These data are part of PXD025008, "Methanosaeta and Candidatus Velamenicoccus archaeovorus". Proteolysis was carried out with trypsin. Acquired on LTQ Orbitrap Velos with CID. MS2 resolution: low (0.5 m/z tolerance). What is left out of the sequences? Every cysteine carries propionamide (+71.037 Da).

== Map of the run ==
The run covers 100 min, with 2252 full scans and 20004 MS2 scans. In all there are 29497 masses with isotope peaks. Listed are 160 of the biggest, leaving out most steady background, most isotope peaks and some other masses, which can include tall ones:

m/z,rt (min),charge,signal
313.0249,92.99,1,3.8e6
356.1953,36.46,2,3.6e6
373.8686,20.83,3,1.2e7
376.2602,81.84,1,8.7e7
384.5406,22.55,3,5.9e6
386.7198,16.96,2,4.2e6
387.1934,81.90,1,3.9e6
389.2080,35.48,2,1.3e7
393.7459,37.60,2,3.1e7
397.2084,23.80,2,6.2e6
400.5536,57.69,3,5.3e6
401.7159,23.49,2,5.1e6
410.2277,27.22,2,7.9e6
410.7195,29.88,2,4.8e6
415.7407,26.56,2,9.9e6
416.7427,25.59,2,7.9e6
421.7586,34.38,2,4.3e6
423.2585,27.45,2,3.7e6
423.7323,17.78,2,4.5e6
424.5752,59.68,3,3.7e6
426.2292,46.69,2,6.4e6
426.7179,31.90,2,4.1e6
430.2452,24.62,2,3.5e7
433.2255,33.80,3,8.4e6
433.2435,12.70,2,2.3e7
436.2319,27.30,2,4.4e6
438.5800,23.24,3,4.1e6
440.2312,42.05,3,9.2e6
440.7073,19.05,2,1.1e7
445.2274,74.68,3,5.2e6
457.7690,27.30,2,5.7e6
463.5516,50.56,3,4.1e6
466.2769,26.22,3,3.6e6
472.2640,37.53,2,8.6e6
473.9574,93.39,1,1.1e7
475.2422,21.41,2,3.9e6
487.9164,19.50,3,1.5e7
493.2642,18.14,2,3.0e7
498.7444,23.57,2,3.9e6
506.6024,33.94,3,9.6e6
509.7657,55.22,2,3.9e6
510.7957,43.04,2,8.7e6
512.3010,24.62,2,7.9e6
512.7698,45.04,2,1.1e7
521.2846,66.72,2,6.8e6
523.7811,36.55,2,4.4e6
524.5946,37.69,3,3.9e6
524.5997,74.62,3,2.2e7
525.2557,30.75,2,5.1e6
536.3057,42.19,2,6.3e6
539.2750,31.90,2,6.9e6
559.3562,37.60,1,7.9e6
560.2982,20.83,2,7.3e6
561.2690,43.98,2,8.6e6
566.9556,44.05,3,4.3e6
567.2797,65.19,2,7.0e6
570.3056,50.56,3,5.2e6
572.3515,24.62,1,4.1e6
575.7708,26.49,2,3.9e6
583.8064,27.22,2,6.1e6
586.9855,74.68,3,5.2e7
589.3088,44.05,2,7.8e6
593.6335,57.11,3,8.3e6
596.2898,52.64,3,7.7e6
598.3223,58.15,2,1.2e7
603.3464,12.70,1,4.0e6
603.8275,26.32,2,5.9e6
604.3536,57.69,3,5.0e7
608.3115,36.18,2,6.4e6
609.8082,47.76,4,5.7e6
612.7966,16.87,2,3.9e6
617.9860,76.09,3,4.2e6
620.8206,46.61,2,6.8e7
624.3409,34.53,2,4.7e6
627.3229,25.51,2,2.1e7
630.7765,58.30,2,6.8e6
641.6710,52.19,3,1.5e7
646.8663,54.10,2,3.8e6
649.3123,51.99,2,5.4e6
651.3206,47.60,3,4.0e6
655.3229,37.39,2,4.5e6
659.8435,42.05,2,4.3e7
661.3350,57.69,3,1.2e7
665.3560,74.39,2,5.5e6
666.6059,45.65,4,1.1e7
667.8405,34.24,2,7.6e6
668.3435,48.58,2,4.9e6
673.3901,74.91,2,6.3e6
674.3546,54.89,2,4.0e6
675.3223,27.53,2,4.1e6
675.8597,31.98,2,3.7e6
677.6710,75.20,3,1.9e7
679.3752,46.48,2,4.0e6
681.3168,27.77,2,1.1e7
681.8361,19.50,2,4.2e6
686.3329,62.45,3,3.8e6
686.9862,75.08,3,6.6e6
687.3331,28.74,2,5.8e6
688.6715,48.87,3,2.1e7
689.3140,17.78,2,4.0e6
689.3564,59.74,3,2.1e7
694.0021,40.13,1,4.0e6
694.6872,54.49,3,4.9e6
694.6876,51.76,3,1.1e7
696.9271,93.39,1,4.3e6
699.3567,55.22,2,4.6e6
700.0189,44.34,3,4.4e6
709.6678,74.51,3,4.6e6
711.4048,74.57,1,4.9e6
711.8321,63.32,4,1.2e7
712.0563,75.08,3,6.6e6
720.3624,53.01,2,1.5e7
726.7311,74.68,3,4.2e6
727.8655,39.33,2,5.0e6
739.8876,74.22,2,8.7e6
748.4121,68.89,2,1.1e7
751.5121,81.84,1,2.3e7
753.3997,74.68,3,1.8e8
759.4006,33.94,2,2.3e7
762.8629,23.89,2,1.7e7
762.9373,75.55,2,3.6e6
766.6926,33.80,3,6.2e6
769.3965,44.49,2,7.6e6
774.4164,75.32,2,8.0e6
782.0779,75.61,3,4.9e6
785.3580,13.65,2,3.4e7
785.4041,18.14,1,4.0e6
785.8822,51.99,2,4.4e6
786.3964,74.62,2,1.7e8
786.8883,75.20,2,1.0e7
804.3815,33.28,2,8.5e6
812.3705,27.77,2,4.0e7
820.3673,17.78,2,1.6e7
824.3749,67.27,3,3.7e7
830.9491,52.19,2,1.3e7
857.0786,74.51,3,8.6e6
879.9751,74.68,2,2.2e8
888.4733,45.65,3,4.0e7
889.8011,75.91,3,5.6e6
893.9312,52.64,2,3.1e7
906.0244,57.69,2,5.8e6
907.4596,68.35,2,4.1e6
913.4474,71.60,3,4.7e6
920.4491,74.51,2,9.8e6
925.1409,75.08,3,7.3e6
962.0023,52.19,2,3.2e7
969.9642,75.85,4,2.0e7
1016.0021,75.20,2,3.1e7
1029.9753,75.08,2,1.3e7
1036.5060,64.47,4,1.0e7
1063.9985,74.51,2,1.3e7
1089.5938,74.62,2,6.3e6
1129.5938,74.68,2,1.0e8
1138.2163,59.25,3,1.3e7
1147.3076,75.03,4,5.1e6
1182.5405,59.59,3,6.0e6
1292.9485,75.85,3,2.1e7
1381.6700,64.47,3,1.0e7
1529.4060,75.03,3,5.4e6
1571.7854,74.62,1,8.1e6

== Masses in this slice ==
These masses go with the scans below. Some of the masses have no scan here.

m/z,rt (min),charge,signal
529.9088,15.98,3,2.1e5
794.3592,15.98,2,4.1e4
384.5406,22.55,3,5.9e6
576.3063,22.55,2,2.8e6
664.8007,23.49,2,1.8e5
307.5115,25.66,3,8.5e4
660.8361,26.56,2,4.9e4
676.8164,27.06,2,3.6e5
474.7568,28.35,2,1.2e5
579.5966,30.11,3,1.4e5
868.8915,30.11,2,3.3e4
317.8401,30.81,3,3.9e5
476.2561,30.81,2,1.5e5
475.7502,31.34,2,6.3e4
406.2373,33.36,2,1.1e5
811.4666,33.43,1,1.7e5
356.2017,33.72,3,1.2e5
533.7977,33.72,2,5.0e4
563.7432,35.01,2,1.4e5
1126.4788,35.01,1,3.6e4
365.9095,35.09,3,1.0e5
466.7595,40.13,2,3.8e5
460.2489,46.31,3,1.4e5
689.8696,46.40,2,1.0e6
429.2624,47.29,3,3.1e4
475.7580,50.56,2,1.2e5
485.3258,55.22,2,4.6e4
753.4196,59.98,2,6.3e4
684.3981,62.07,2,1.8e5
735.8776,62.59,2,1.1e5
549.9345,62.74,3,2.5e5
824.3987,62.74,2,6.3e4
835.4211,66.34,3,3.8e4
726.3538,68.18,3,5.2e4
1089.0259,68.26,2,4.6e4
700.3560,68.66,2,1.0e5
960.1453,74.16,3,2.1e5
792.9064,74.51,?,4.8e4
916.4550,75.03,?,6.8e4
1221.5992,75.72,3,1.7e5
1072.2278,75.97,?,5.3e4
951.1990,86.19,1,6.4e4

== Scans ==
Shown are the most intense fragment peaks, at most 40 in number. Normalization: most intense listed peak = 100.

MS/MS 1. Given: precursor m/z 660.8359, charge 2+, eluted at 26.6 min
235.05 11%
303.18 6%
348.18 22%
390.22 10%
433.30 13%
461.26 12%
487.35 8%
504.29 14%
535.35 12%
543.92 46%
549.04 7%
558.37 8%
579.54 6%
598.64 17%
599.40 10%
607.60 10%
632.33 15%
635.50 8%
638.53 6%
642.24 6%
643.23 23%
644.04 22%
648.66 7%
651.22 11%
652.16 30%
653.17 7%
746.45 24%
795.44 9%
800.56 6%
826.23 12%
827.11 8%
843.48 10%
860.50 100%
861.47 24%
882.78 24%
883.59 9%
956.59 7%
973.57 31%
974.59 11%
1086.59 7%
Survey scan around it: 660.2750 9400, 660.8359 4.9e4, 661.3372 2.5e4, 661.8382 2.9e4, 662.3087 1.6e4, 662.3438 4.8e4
Rank 1: YALINNQNGASR (firm)
What each peak is: 235.05 = b2, 348.18 = b3, 390.22 = y4, 433.30 = a4, 461.26 = b4, 504.29 = y5, 543.92 = y10++, 558.37 = b5-NH3, 579.54 = y11++, 632.33 = y6, 652.16 = p-H2O++, 746.45 = y7, 800.56 = b7-NH3, 843.48 = y8-NH3, 860.50 = y8, 861.47 = y8 iso1, 956.59 = y9-NH3, 973.57 = y9, 974.59 = y9 iso1, 1086.59 = y10

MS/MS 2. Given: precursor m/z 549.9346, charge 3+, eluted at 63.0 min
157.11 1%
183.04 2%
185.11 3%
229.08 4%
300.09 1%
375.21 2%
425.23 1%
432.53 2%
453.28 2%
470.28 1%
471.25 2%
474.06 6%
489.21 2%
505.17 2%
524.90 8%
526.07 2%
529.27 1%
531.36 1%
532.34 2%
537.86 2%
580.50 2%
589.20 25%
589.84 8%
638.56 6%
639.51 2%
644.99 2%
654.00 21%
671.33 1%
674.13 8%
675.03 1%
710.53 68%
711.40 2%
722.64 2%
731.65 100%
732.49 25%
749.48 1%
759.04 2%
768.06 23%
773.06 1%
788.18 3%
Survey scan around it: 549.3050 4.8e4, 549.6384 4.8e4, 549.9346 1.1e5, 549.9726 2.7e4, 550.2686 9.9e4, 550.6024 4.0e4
Rank 1: LDLEEALDGMEKER (firm)
What each peak is: 229.08 = b2, 474.06 = y12+++, 489.21 = y8++, 524.90 = y9++, 589.20 = y10++, 654.00 = y11++, 710.53 = y12++, 768.06 = y13++

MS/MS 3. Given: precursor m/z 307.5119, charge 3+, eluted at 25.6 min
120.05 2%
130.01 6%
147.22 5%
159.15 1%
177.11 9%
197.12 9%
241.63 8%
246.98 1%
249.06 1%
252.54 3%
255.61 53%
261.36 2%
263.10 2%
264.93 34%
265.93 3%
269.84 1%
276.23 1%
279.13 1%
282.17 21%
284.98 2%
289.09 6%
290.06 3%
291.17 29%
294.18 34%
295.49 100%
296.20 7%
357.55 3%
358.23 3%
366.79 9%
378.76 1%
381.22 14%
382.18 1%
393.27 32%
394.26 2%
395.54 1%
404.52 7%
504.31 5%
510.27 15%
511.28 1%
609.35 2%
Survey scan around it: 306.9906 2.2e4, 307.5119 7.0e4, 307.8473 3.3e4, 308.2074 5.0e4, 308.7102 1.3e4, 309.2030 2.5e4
Rank 1: ERIEVFK (fair)
What each peak is: 130.01 = y1-NH3, 147.22 = y1, 197.12 = y3++, 255.61 = b4-H2O++, 264.93 = b4++, 294.18 = y2, 381.22 = b3-H2O, 382.18 = b3-H2O iso1, 393.27 = y3, 394.26 = y3 iso1, 504.31 = y4-H2O, 510.27 = b4-H2O, 511.28 = b4-H2O iso1

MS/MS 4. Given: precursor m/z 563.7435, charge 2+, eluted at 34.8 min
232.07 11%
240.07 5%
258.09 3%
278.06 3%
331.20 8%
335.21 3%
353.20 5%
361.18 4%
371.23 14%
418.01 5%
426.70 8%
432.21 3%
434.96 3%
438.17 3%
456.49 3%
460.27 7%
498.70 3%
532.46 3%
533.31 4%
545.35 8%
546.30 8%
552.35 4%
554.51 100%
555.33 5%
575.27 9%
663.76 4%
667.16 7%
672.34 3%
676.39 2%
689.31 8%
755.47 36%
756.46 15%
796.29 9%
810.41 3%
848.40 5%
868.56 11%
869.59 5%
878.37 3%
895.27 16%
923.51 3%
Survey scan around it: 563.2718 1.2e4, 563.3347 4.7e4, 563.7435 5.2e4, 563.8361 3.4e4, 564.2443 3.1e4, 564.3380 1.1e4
Rank 1: [Gln->pyro-Glu]-QYYNDEVGR (firm)
What each peak is: 232.07 = y2, 258.09 = b2-NH3, 331.20 = y3, 426.70 = y7++, 438.17 = b3, 460.27 = y4, 552.35 = b4, 554.51 = p-H2O++, 575.27 = y5, 667.16 = b5, 672.34 = y6-NH3, 689.31 = y6, 796.29 = b6, 878.37 = b7-NH3, 895.27 = b7

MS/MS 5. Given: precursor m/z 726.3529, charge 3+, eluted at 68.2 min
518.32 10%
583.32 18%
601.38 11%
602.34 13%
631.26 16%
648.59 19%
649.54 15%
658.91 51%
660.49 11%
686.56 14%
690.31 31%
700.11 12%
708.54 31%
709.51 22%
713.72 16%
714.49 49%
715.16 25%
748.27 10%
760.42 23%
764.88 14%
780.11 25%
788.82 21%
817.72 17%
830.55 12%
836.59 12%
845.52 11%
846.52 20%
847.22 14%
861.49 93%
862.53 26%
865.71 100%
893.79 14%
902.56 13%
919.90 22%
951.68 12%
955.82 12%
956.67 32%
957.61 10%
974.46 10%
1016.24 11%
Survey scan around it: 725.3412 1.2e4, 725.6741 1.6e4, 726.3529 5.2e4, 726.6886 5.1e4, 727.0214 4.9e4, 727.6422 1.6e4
Rank 1: EMINLMNENNLTELEIEK (firm)
What each peak is: 518.32 = y4, 583.32 = b5-H2O, 601.38 = b5, 631.26 = y5, 658.91 = b11++, 714.49 = y12-H2O++ or b6-H2O, 760.42 = y6, 788.82 = y13++, 830.55 = b14++, 845.52 = y14++, 846.52 = b7, 861.49 = y7, 862.53 = y7 iso1, 902.56 = y15++, 951.68 = b16++, 974.46 = y8

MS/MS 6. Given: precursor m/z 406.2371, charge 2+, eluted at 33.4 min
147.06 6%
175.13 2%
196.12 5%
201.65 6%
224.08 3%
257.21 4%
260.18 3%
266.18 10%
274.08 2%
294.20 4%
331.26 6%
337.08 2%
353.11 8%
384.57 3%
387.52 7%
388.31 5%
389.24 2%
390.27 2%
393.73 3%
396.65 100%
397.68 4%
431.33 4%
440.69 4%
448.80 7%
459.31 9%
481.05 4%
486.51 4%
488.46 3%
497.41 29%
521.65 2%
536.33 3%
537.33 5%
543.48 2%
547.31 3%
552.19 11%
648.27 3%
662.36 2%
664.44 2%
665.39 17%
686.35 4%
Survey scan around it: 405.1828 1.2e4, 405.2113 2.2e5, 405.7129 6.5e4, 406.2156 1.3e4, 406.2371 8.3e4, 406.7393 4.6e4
Rank 1: [Gln->pyro-Glu]-QIQQALK (firm)
What each peak is: 147.06 = y1, 260.18 = y2, 331.26 = y3, 353.11 = b3, 459.31 = y4, 552.19 = b5, 648.27 = b6-NH3, 665.39 = b6

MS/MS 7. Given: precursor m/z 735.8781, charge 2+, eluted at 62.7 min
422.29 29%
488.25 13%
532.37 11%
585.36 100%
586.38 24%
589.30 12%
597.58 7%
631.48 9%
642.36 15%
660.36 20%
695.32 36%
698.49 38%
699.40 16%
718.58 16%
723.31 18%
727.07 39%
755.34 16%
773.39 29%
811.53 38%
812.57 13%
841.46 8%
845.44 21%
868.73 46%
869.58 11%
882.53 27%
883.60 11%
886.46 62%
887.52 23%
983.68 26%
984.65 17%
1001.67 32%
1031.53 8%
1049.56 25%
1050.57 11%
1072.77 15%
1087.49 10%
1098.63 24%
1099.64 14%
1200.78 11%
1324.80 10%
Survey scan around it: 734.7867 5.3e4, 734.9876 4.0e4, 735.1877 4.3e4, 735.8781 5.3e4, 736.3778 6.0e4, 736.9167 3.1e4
Rank 1: SGDLDTALIYFQK (firm)
What each peak is: 422.29 = y3, 488.25 = b5, 585.36 = y4, 586.38 = y4 iso1, 589.30 = b6, 597.58 = y10-H2O++, 642.36 = b7-H2O, 660.36 = b7, 698.49 = y5, 699.40 = y5 iso1, 727.07 = p-H2O++, 755.34 = b8-H2O, 773.39 = b8, 811.53 = y6, 812.57 = y6 iso1, 882.53 = y7, 883.60 = y7 iso1, 886.46 = b9, 887.52 = b9 iso1, 983.68 = y8, 984.65 = y8 iso1, 1031.53 = b10-H2O, 1049.56 = b10, 1050.57 = b10 iso1, 1098.63 = y9, 1099.64 = y9 iso1, 1324.80 = b12

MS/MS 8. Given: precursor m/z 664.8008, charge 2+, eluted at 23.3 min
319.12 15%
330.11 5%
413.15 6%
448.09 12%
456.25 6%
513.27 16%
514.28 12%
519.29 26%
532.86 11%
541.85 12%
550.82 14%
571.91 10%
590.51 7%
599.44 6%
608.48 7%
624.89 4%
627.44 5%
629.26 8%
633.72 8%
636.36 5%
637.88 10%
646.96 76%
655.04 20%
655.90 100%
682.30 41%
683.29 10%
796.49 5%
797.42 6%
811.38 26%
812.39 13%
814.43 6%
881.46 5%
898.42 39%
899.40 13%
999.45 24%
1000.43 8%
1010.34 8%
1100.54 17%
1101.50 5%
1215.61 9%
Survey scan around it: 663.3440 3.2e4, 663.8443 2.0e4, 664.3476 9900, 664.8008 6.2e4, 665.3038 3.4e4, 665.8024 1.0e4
Rank 1: IN[Deamidated]TTSEYAEGSR (firm)
What each peak is: 319.12 = y3, 330.11 = b3, 413.15 = b4-H2O, 448.09 = y4, 519.29 = y5, 541.85 = y10-H2O++, 550.82 = y10++, 599.44 = y11-H2O++, 608.48 = y11++, 629.26 = b6-H2O, 655.90 = p-H2O++, 682.30 = y6, 683.29 = y6 iso1, 811.38 = y7, 812.39 = y7 iso1, 898.42 = y8, 899.40 = y8 iso1, 999.45 = y9, 1000.43 = y9 iso1, 1010.34 = b9, 1100.54 = y10, 1101.50 = y10 iso1, 1215.61 = y11

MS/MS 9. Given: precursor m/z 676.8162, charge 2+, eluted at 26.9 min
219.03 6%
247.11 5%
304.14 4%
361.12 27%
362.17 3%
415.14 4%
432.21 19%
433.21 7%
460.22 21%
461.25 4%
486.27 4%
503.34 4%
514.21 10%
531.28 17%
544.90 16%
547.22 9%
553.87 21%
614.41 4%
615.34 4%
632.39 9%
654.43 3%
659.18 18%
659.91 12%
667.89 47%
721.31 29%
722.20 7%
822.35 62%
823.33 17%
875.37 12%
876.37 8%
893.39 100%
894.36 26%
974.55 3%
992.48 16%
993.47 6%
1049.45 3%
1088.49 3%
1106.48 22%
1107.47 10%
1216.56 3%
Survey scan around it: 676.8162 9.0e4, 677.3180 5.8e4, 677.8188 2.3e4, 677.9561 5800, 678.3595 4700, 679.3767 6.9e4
Rank 1: FVNVATCNEER (firm)
What each peak is: 219.03 = a2, 247.11 = b2, 304.14 = y2, 361.12 = b3 or y5++, 415.14 = y3-H2O, 432.21 = a4, 433.21 = y3, 460.22 = b4, 461.25 = b4 iso1, 503.34 = a5, 514.21 = b5-NH3, 531.28 = b5, 544.90 = y9-H2O++, 547.22 = y4, 553.87 = y9++, 614.41 = b6-H2O, 615.34 = b6-NH3, 632.39 = b6, 667.89 = p-H2O++, 721.31 = y5, 722.20 = y5 iso1, 822.35 = y6, 823.33 = y6 iso1, 875.37 = y7-H2O, 893.39 = y7, 894.36 = y7 iso1, 974.55 = y8-H2O, 992.48 = y8, 993.47 = y8 iso1, 1049.45 = b9, 1088.49 = y9-H2O, 1106.48 = y9, 1107.47 = y9 iso1

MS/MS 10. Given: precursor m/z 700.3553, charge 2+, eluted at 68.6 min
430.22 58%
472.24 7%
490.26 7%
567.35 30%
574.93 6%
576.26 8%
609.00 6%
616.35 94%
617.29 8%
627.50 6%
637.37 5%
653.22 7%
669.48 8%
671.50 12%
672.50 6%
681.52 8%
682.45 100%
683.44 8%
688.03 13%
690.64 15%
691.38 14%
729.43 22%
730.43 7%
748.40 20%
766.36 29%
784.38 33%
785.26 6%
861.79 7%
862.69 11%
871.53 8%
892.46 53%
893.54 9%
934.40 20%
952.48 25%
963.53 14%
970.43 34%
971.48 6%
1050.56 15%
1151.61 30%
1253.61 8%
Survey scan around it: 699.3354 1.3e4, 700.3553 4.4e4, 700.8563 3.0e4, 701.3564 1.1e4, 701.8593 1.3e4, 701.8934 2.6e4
Rank 1: unassigned

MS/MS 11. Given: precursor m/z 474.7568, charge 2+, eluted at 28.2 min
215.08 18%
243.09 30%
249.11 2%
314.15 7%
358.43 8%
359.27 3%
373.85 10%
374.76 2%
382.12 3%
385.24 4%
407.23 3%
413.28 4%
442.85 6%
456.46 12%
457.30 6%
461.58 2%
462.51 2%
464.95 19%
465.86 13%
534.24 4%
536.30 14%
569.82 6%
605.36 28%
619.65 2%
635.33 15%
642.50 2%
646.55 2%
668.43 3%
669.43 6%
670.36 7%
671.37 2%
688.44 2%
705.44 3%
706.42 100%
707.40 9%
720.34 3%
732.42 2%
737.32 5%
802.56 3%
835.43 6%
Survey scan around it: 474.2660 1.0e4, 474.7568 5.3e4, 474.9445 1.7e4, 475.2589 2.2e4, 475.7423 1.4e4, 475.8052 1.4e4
Rank 1: LEAVELM[Oxidation]K (firm)
What each peak is: 215.08 = a2, 243.09 = b2, 314.15 = b3, 385.24 = a4, 407.23 = y3, 413.28 = b4, 536.30 = y4, 635.33 = y5, 688.44 = y6-H2O, 706.42 = y6, 707.40 = y6 iso1, 802.56 = b7, 835.43 = y7

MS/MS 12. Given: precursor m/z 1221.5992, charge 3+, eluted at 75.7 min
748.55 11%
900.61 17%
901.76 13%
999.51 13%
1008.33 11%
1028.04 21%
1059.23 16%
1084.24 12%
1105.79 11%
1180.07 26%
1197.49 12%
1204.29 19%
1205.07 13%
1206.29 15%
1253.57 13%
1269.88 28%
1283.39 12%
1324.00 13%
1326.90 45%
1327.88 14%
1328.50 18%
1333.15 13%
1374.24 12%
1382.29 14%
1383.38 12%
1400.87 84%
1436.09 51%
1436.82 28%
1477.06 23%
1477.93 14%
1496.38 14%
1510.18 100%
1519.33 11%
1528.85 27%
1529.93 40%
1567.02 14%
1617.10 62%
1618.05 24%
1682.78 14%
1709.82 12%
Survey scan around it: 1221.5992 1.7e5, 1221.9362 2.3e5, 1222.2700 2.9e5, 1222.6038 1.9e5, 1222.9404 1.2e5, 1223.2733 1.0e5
Rank 1: AAGTMTLFAFDAGQNLSEHTAPFDAVVQVLEGQAR (good)
What each peak is: 900.61 = y8, 999.51 = y9, 1084.24 = y20++, 1197.49 = b12, 1283.39 = b25++, 1326.90 = y25++, 1382.29 = b27++, 1436.09 = y27++, 1528.85 = y14, 1617.10 = b31++, 1682.78 = y16-H2O, 1709.82 = b33++

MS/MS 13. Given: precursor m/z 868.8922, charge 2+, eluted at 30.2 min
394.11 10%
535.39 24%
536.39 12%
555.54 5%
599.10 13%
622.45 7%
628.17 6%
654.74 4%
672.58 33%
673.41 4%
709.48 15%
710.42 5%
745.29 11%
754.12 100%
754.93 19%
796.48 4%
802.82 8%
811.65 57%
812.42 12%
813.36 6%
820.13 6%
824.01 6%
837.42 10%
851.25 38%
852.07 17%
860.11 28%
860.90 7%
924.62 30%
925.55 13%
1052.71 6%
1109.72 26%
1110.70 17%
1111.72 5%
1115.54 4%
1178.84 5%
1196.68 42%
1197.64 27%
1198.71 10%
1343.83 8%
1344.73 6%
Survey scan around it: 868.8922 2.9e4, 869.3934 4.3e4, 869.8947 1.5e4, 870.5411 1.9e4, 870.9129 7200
Rank 1: DDYFSGQSQSSPYKK (firm)
What each peak is: 394.11 = b3, 535.39 = y4, 555.54 = y10++, 599.10 = y11++, 622.45 = y5, 628.17 = b5, 672.58 = y12++, 709.48 = y6, 710.42 = y6 iso1, 754.12 = y13++, 796.48 = b7-NH3, 811.65 = y14++, 837.42 = y7, 860.11 = p-H2O++, 924.62 = y8, 925.55 = y8 iso1, 1052.71 = y9, 1109.72 = y10, 1110.70 = y10 iso1, 1115.54 = b10, 1178.84 = y11-H2O, 1196.68 = y11, 1197.64 = y11 iso1, 1343.83 = y12, 1344.73 = y12 iso1

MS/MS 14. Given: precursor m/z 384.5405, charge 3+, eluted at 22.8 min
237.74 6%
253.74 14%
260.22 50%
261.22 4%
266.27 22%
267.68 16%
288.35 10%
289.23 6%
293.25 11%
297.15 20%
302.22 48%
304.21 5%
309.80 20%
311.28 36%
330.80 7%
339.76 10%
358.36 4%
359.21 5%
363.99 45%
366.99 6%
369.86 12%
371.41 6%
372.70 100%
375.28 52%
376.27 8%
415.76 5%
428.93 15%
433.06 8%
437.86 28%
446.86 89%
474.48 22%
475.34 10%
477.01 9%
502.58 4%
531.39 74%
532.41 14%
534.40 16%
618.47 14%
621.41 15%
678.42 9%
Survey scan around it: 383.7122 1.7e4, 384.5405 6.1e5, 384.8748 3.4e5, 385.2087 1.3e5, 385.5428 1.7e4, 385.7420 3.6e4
Rank 1: FRETSGVDLK (firm)
What each peak is: 237.74 = y4++, 260.22 = y2, 266.27 = y5++, 267.68 = b4++, 302.22 = b5-H2O++, 304.21 = b2, 309.80 = y6++, 311.28 = b5++, 330.80 = b6-H2O++, 339.76 = b6++, 358.36 = y3-NH3, 375.28 = y3, 376.27 = y3 iso1, 437.86 = b8-H2O++, 446.86 = b8++, 474.48 = y4, 531.39 = y5, 532.41 = y5 iso1, 534.40 = b4, 618.47 = y6, 621.41 = b5, 678.42 = b6

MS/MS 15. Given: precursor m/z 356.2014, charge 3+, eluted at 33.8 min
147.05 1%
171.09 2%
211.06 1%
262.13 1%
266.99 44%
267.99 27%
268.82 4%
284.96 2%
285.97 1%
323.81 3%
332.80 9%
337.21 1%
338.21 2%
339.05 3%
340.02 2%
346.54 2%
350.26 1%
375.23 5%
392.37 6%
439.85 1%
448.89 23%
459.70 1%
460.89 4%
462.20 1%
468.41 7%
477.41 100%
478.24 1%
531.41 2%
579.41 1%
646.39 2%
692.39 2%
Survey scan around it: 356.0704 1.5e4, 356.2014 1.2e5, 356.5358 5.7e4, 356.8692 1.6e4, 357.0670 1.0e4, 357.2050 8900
Rank 1: LGIHDGVLDK (firm)
What each peak is: 171.09 = b2, 323.81 = y6++, 375.23 = y3, 392.37 = y7++, 448.89 = y8++, 460.89 = b9++, 468.41 = y9-H2O++, 477.41 = y9++, 531.41 = y5, 646.39 = y6, 692.39 = b7

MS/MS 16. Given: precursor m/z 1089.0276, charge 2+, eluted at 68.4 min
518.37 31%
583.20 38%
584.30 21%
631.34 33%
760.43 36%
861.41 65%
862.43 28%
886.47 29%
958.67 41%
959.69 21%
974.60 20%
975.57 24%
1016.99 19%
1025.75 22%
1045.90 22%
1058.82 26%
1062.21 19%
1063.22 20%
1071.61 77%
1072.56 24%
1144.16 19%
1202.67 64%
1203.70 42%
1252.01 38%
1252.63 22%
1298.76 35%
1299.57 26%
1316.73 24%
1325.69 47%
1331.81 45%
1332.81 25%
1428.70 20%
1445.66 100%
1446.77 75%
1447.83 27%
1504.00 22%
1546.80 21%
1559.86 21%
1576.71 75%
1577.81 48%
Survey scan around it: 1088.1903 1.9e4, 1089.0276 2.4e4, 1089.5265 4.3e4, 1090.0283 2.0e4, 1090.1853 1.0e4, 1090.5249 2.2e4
The same neutral mass as scan 5, in a different charge state and at about the same time. The peaks in common include that scan's y4, y5, y6, y7 and y8.
Rank 1: EMINLMNENNLTELEIEK (firm)
What each peak is: 518.37 = y4, 583.20 = b5-H2O, 631.34 = y5, 760.43 = y6, 861.41 = y7, 862.43 = y7 iso1, 974.60 = y8, 975.57 = b8, 1071.61 = b9-H2O or y9-NH3, 1202.67 = y10, 1203.70 = y10 iso1, 1316.73 = b11, 1331.81 = y11, 1332.81 = y11 iso1, 1428.70 = y12-NH3, 1445.66 = y12, 1446.77 = y12 iso1, 1546.80 = b13, 1559.86 = y13-NH3, 1576.71 = y13, 1577.81 = y13 iso1

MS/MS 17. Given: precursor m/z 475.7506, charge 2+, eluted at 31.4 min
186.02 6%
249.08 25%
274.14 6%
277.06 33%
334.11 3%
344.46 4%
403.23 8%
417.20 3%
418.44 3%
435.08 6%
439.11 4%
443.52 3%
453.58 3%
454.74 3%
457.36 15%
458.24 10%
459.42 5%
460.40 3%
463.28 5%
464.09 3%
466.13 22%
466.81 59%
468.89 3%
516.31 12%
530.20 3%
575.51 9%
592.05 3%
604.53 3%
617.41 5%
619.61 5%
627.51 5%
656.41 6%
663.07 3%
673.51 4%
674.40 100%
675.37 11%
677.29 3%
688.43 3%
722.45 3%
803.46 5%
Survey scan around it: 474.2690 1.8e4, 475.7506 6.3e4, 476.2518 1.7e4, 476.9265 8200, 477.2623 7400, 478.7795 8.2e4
Rank 1: FEGTLEVR (firm)
What each peak is: 249.08 = a2, 274.14 = y2, 277.06 = b2, 334.11 = b3, 403.23 = y3, 417.20 = b4-H2O, 435.08 = b4, 466.81 = p-H2O++, 516.31 = y4, 530.20 = b5-H2O, 617.41 = y5, 656.41 = y6-H2O, 674.40 = y6, 675.37 = y6 iso1, 677.29 = b6, 803.46 = y7

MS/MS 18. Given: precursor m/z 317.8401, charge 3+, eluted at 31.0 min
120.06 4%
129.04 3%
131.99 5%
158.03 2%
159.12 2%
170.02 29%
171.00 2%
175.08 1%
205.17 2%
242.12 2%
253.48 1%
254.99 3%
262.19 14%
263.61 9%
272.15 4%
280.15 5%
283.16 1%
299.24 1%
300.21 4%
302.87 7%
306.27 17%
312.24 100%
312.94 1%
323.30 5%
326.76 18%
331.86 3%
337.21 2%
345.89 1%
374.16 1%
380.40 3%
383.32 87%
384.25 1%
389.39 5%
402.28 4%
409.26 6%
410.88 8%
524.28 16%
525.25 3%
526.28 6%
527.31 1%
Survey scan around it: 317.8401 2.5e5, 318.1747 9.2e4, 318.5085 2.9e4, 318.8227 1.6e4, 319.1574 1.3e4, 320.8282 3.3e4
Rank 1: WIKDFSR (firm)
What each peak is: 120.06 = immonium F, 262.19 = y2, 263.61 = b4-H2O++ or b4-NH3++, 300.21 = b2, 312.24 = p-H2O+++, 326.76 = y5++, 383.32 = y6++, 389.39 = b6++, 409.26 = y3, 524.28 = y4, 525.25 = y4 iso1

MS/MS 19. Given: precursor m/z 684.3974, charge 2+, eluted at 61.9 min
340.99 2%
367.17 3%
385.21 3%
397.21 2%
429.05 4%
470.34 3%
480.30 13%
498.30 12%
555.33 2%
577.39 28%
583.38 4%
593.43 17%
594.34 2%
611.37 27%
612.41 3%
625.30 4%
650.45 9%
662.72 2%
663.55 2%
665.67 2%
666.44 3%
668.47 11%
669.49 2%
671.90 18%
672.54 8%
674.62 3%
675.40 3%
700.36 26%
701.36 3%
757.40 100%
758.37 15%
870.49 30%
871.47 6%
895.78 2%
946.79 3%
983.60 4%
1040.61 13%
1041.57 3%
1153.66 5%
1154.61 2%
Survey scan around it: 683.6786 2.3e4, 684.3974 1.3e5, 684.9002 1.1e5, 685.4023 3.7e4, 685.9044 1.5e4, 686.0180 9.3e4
Rank 1: TIIGLIGPEDALR (firm)
What each peak is: 367.17 = b4-H2O, 385.21 = b4, 470.34 = a5, 480.30 = b5-H2O, 498.30 = b5, 577.39 = y11++, 583.38 = a6, 593.43 = b6-H2O, 594.34 = b6-H2O iso1, 611.37 = b6, 612.41 = b6 iso1, 650.45 = b7-H2O, 668.47 = b7, 669.49 = b7 iso1, 675.40 = p-H2O++, 700.36 = y6, 701.36 = y6 iso1, 757.40 = y7, 758.37 = y7 iso1, 870.49 = y8, 871.47 = y8 iso1, 983.60 = y9, 1040.61 = y10, 1041.57 = y10 iso1, 1153.66 = y11, 1154.61 = y11 iso1

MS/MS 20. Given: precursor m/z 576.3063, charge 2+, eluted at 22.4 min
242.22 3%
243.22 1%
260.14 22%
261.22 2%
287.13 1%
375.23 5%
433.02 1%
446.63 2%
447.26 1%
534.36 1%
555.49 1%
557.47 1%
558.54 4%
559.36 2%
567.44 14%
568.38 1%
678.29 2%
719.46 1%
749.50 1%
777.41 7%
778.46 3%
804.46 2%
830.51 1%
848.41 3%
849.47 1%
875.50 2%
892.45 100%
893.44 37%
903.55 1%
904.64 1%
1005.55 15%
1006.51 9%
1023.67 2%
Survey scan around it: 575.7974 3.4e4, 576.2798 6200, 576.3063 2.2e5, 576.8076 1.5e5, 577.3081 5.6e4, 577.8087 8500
Same neutral mass as scan 14, at another charge and at about the same time. Shared peaks include scan 14's b6, y2 and y3.
Rank 1: FRETSGVDLK (firm)
What each peak is: 242.22 = y2-H2O, 260.14 = y2, 375.23 = y3, 567.44 = p-H2O++, 678.29 = b6, 777.41 = b7, 778.46 = b7 iso1, 848.41 = y8, 849.47 = y8 iso1, 892.45 = b8, 893.44 = b8 iso1, 1005.55 = b9, 1006.51 = b9 iso1

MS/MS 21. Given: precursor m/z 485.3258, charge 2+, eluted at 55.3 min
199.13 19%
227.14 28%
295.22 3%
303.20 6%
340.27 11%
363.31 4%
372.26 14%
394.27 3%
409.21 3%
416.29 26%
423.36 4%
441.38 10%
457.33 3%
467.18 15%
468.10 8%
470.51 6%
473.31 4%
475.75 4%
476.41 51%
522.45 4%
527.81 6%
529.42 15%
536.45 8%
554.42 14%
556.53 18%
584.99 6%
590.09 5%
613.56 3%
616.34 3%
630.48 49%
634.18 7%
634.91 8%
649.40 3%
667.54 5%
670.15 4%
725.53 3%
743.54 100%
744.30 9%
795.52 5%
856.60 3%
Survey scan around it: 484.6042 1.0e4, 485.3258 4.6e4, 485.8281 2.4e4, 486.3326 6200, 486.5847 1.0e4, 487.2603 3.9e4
Rank 1: LLLTLIQR (firm)
What each peak is: 199.13 = a2, 227.14 = b2, 303.20 = y2, 340.27 = b3, 372.26 = y6++, 416.29 = y3, 423.36 = b4-H2O, 441.38 = b4, 476.41 = p-H2O++, 529.42 = y4, 536.45 = b5-H2O, 554.42 = b5, 630.48 = y5, 649.40 = b6-H2O, 667.54 = b6, 725.53 = y6-H2O, 743.54 = y6, 795.52 = b7, 856.60 = y7

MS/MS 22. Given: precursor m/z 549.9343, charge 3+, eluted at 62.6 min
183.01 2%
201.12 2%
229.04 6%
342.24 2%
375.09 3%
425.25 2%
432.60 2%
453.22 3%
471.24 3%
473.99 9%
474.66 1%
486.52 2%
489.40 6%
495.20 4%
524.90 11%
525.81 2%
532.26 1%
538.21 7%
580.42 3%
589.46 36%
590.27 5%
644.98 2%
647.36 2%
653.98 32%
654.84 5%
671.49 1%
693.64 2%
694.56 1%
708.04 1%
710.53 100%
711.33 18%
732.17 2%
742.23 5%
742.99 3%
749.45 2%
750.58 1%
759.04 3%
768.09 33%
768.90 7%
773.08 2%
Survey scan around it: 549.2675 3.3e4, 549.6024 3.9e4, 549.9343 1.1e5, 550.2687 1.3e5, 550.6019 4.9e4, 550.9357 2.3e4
Same precursor as scan 2 and at about the same time. The peaks in common include that scan's b2, y8++, y9++, y10++, y11++, y12++, y12+++ and y13++.
Rank 1: LDLEEALDGMEKER (firm)
What each peak is: 201.12 = a2, 229.04 = b2, 342.24 = b3, 432.60 = y7++, 453.22 = b4-H2O, 471.24 = b4, 473.99 = y12+++, 489.40 = y8++, 524.90 = y9++, 589.46 = y10++, 653.98 = y11++, 710.53 = y12++, 768.09 = y13++

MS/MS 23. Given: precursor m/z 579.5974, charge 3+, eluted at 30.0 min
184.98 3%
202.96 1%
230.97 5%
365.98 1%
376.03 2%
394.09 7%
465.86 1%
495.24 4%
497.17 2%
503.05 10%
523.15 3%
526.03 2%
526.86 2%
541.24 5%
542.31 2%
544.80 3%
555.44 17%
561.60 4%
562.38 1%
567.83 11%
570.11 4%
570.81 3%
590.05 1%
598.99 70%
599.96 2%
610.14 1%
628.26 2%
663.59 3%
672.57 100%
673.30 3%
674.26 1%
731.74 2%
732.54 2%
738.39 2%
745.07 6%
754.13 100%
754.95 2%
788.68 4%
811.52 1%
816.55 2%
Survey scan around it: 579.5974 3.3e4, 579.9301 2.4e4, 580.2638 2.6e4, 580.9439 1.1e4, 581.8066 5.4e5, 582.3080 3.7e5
The same neutral mass as scan 13, in a different charge state and at about the same time. Shared peaks include that scan's b3, y10++, y11++, y12++ and y13++.
Rank 1: DDYFSGQSQSSPYKK (good)
What each peak is: 230.97 = b2, 394.09 = b3, 503.05 = y13+++, 523.15 = b4-H2O, 541.24 = b4, 542.31 = b4 iso1, 555.44 = y10++, 598.99 = y11++, 672.57 = y12++, 731.74 = b13++, 754.13 = y13++

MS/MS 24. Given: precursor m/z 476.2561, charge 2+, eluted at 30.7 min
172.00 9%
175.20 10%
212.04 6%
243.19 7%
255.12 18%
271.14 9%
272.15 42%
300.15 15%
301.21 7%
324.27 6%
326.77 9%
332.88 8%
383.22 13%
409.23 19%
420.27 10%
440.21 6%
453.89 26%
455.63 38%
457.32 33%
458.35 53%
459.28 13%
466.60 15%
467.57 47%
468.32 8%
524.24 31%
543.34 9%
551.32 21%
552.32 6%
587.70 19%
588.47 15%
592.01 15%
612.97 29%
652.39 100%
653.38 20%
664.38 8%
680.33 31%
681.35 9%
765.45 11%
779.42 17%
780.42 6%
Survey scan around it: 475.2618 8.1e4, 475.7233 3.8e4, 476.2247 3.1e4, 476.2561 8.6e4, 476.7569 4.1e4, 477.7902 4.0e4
The same neutral mass as scan 18, at another charge and at about the same time. Recurring here: that scan's b2, y3, y4, y5++ and y6++.
Rank 1: WIKDFSR (good)
What each peak is: 175.20 = y1, 272.15 = a2, 300.15 = b2, 326.77 = y5++, 383.22 = y6++, 409.23 = y3, 467.57 = p-H2O++, 524.24 = y4, 543.34 = b4, 652.39 = y5, 653.38 = y5 iso1, 765.45 = y6

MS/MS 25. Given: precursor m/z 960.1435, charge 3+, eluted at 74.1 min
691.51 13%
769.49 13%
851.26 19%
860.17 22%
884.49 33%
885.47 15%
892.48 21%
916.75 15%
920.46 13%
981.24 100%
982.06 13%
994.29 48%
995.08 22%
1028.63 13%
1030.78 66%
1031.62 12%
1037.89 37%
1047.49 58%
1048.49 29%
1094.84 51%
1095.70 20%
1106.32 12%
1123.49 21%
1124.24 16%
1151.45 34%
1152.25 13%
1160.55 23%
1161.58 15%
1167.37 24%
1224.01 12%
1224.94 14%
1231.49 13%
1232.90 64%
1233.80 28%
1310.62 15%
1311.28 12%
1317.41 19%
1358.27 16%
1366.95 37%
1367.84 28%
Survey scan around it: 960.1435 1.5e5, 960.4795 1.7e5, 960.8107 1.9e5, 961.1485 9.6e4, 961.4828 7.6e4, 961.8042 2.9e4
Rank 1: DISVYINSPGGSVTSGLAIYDTM[Oxidation]QFVK (good)
What each peak is: 691.51 = b6, 769.49 = y6, 860.17 = b18++, 884.49 = y7, 885.47 = y7 iso1, 892.48 = b8, 916.75 = b19++ or y17++, 994.29 = y19++, 1028.63 = y20-H2O++ or b10-H2O, 1037.89 = y20++, 1047.49 = y8, 1048.49 = y8 iso1, 1094.84 = y21++, 1106.32 = b22++, 1151.45 = y22++, 1160.55 = y9, 1161.58 = y9 iso1, 1231.49 = y10, 1232.90 = y23++, 1317.41 = b25++ or y25-NH3++, 1366.95 = b26++

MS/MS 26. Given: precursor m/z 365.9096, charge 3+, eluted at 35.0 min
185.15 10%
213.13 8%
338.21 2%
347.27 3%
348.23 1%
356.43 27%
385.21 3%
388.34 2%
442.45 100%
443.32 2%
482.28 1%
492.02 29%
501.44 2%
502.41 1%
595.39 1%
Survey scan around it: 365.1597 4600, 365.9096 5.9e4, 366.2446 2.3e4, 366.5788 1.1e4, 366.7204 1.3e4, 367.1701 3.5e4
Rank 1: IVGDPLILKK (firm)
What each peak is: 185.15 = a2, 213.13 = b2, 347.27 = y6-H2O++, 356.43 = y6++, 385.21 = b4, 388.34 = y3, 442.45 = y8++, 482.28 = b5, 492.02 = y9++, 501.44 = y4, 502.41 = y4 iso1, 595.39 = b6

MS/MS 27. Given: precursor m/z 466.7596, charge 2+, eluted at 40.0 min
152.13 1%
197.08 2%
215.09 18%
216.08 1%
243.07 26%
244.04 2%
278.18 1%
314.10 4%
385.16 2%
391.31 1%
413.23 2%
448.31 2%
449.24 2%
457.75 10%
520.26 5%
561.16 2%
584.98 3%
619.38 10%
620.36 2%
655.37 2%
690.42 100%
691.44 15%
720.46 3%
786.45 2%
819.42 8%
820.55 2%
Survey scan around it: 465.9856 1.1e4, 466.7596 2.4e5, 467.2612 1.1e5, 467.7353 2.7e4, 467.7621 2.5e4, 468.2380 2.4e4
Compared with scan 11, this peptide measures about 15.99 Da lighter. Shared peaks include scan 11's b2, b3 and b4. Shifted by that mass: that scan's b7 to 786.45, y3 to 391.31, y4 to 520.26, y5 to 619.38, y6 to 690.42.
Rank 1: LEAVELMK (firm)
What each peak is: 215.09 = a2, 243.07 = b2, 278.18 = y2, 314.10 = b3, 385.16 = a4, 391.31 = y3, 413.23 = b4, 457.75 = p-H2O++, 520.26 = y4, 619.38 = y5, 620.36 = y5 iso1, 655.37 = b6, 690.42 = y6, 691.44 = y6 iso1, 786.45 = b7, 819.42 = y7, 820.55 = y7 iso1

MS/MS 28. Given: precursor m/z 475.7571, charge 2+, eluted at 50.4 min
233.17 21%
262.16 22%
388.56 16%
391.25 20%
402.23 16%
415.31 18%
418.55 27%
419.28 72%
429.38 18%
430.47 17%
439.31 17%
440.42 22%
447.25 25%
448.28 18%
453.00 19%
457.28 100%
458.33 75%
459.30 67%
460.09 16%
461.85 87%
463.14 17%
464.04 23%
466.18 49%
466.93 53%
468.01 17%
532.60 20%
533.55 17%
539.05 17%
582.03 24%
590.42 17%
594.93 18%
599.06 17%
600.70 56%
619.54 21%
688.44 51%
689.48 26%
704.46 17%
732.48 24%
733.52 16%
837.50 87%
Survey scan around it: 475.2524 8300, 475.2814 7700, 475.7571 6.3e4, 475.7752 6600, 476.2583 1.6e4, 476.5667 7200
Rank 1: NFLSLNSR (speculative)
What each peak is: 262.16 = b2 or y2, 466.93 = p-H2O++

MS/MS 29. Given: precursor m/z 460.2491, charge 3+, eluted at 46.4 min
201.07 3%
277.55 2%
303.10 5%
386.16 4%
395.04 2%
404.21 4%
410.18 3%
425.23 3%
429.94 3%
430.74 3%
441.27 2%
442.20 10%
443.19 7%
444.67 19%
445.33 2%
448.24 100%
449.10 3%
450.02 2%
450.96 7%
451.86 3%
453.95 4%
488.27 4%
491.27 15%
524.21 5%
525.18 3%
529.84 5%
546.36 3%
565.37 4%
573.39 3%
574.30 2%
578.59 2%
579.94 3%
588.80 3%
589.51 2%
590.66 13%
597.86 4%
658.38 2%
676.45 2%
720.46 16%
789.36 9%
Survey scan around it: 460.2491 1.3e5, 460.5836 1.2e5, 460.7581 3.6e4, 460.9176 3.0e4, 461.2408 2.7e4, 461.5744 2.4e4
Rank 1: LAQDFTLVSTAGR (firm)
What each peak is: 303.10 = y3, 404.21 = y4, 410.18 = b4-H2O, 444.67 = b8++, 488.27 = b9++, 491.27 = y5, 597.86 = y11++, 676.45 = b6, 789.36 = b7

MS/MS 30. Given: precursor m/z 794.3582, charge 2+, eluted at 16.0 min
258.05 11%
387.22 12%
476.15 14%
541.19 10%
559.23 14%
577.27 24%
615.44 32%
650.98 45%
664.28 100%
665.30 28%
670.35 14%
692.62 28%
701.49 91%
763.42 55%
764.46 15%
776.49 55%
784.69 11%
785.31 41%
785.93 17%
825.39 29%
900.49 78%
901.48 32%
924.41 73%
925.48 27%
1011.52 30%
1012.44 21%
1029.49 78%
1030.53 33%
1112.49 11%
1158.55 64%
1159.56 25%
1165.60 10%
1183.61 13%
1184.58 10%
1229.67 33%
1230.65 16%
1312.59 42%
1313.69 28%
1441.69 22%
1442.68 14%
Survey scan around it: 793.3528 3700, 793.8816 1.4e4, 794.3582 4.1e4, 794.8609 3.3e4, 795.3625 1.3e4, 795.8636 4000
Rank 1: GETAAEEHVSTAEEK (firm)
What each peak is: 387.22 = y3-H2O, 476.15 = y4, 541.19 = b6-H2O, 559.23 = b6, 577.27 = y5, 615.44 = y11++, 650.98 = y12++, 664.28 = y6, 665.30 = y6 iso1, 670.35 = b7-H2O, 701.49 = y13++, 763.42 = y7, 764.46 = y7 iso1, 785.31 = p-H2O++, 825.39 = b8, 900.49 = y8, 901.48 = y8 iso1, 924.41 = b9, 925.48 = b9 iso1, 1011.52 = b10 or y9-H2O, 1029.49 = y9, 1030.53 = y9 iso1, 1112.49 = b11, 1158.55 = y10, 1159.56 = y10 iso1, 1165.60 = b12-H2O, 1183.61 = b12, 1184.58 = b12 iso1, 1229.67 = y11, 1230.65 = y11 iso1, 1312.59 = b13, 1313.69 = b13 iso1, 1441.69 = b14, 1442.68 = b14 iso1

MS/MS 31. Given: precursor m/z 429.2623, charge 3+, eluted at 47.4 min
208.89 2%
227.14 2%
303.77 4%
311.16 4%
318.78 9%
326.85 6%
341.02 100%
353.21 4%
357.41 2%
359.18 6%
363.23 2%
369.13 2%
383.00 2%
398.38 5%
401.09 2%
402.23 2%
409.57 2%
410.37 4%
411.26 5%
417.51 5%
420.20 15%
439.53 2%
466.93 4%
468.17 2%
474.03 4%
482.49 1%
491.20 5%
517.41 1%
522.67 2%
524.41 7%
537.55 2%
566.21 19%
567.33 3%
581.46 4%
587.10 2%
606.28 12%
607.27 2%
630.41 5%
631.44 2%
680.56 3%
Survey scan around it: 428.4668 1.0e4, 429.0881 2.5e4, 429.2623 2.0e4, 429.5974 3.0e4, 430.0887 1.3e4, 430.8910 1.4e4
Rank 1: IKLLLVDAGESK (firm)
What each peak is: 303.77 = y6++, 341.02 = b6++, 353.21 = y7++, 398.38 = b7++, 420.20 = y4, 491.20 = y5, 581.46 = b5, 606.28 = y6, 607.27 = y6 iso1, 680.56 = b6

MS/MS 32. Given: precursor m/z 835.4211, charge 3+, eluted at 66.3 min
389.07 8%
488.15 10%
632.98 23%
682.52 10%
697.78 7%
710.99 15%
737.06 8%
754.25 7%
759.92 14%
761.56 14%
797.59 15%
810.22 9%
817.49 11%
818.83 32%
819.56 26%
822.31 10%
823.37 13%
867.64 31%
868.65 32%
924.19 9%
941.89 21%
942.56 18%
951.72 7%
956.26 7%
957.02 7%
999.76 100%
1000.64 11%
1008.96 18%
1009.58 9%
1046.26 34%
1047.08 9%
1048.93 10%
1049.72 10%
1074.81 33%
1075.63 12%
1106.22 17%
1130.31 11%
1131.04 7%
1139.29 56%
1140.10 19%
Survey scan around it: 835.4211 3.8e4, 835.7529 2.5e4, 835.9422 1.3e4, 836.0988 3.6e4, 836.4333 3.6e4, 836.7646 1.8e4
Rank 1: EYNVDFVDTGVPHAVIEVSDVAK selected as M+1 (firm)
What each peak is: 389.07 = b3-H2O, 488.15 = b4-H2O, 632.98 = y12++, 682.52 = y13++, 710.99 = y14++, 761.56 = y15++, 818.83 = y16++, 822.31 = b15++, 867.64 = b7, 868.65 = y17++, 941.89 = y18++, 999.76 = y19++, 1048.93 = y20++, 1106.22 = y21++

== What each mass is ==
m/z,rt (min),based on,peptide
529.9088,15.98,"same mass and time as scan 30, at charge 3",GETAAEEHVSTAEEK
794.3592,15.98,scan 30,GETAAEEHVSTAEEK
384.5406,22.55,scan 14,FRETSGVDLK
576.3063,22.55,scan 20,FRETSGVDLK
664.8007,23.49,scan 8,IN[Deamidated]TTSEYAEGSR
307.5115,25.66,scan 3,ERIEVFK (uncertain)
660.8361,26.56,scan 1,YALINNQNGASR
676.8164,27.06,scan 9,FVNVATCNEER
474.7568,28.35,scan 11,LEAVELM[Oxidation]K
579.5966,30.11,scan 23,DDYFSGQSQSSPYKK
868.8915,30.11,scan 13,DDYFSGQSQSSPYKK
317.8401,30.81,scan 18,WIKDFSR
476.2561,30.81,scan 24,WIKDFSR
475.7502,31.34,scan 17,FEGTLEVR
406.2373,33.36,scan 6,[Gln->pyro-Glu]-QIQQALK
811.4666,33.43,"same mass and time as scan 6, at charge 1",[Gln->pyro-Glu]-QIQQALK
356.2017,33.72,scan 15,LGIHDGVLDK
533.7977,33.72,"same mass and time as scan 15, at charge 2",LGIHDGVLDK
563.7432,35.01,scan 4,[Gln->pyro-Glu]-QYYNDEVGR
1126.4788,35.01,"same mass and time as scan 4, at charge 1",[Gln->pyro-Glu]-QYYNDEVGR
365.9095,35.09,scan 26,IVGDPLILKK
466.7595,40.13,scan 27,LEAVELMK
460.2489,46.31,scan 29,LAQDFTLVSTAGR
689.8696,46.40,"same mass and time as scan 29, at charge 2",LAQDFTLVSTAGR
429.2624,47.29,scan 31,IKLLLVDAGESK
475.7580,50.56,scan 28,NFLSLNSR (only a guess)
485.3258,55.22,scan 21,LLLTLIQR
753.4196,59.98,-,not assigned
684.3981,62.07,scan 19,TIIGLIGPEDALR
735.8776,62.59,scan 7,SGDLDTALIYFQK
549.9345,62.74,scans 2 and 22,LDLEEALDGMEKER
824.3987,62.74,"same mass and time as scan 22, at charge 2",LDLEEALDGMEKER
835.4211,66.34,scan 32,EYNVDFVDTGVPHAVIEVSDVAK selected as M+1
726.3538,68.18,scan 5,EMINLMNENNLTELEIEK
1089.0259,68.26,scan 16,EMINLMNENNLTELEIEK
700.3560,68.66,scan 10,not assigned
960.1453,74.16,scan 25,DISVYINSPGGSVTSGLAIYDTM[Oxidation]QFVK
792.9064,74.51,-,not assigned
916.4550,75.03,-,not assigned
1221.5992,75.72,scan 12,AAGTMTLFAFDAGQNLSEHTAPFDAVVQVLEGQAR
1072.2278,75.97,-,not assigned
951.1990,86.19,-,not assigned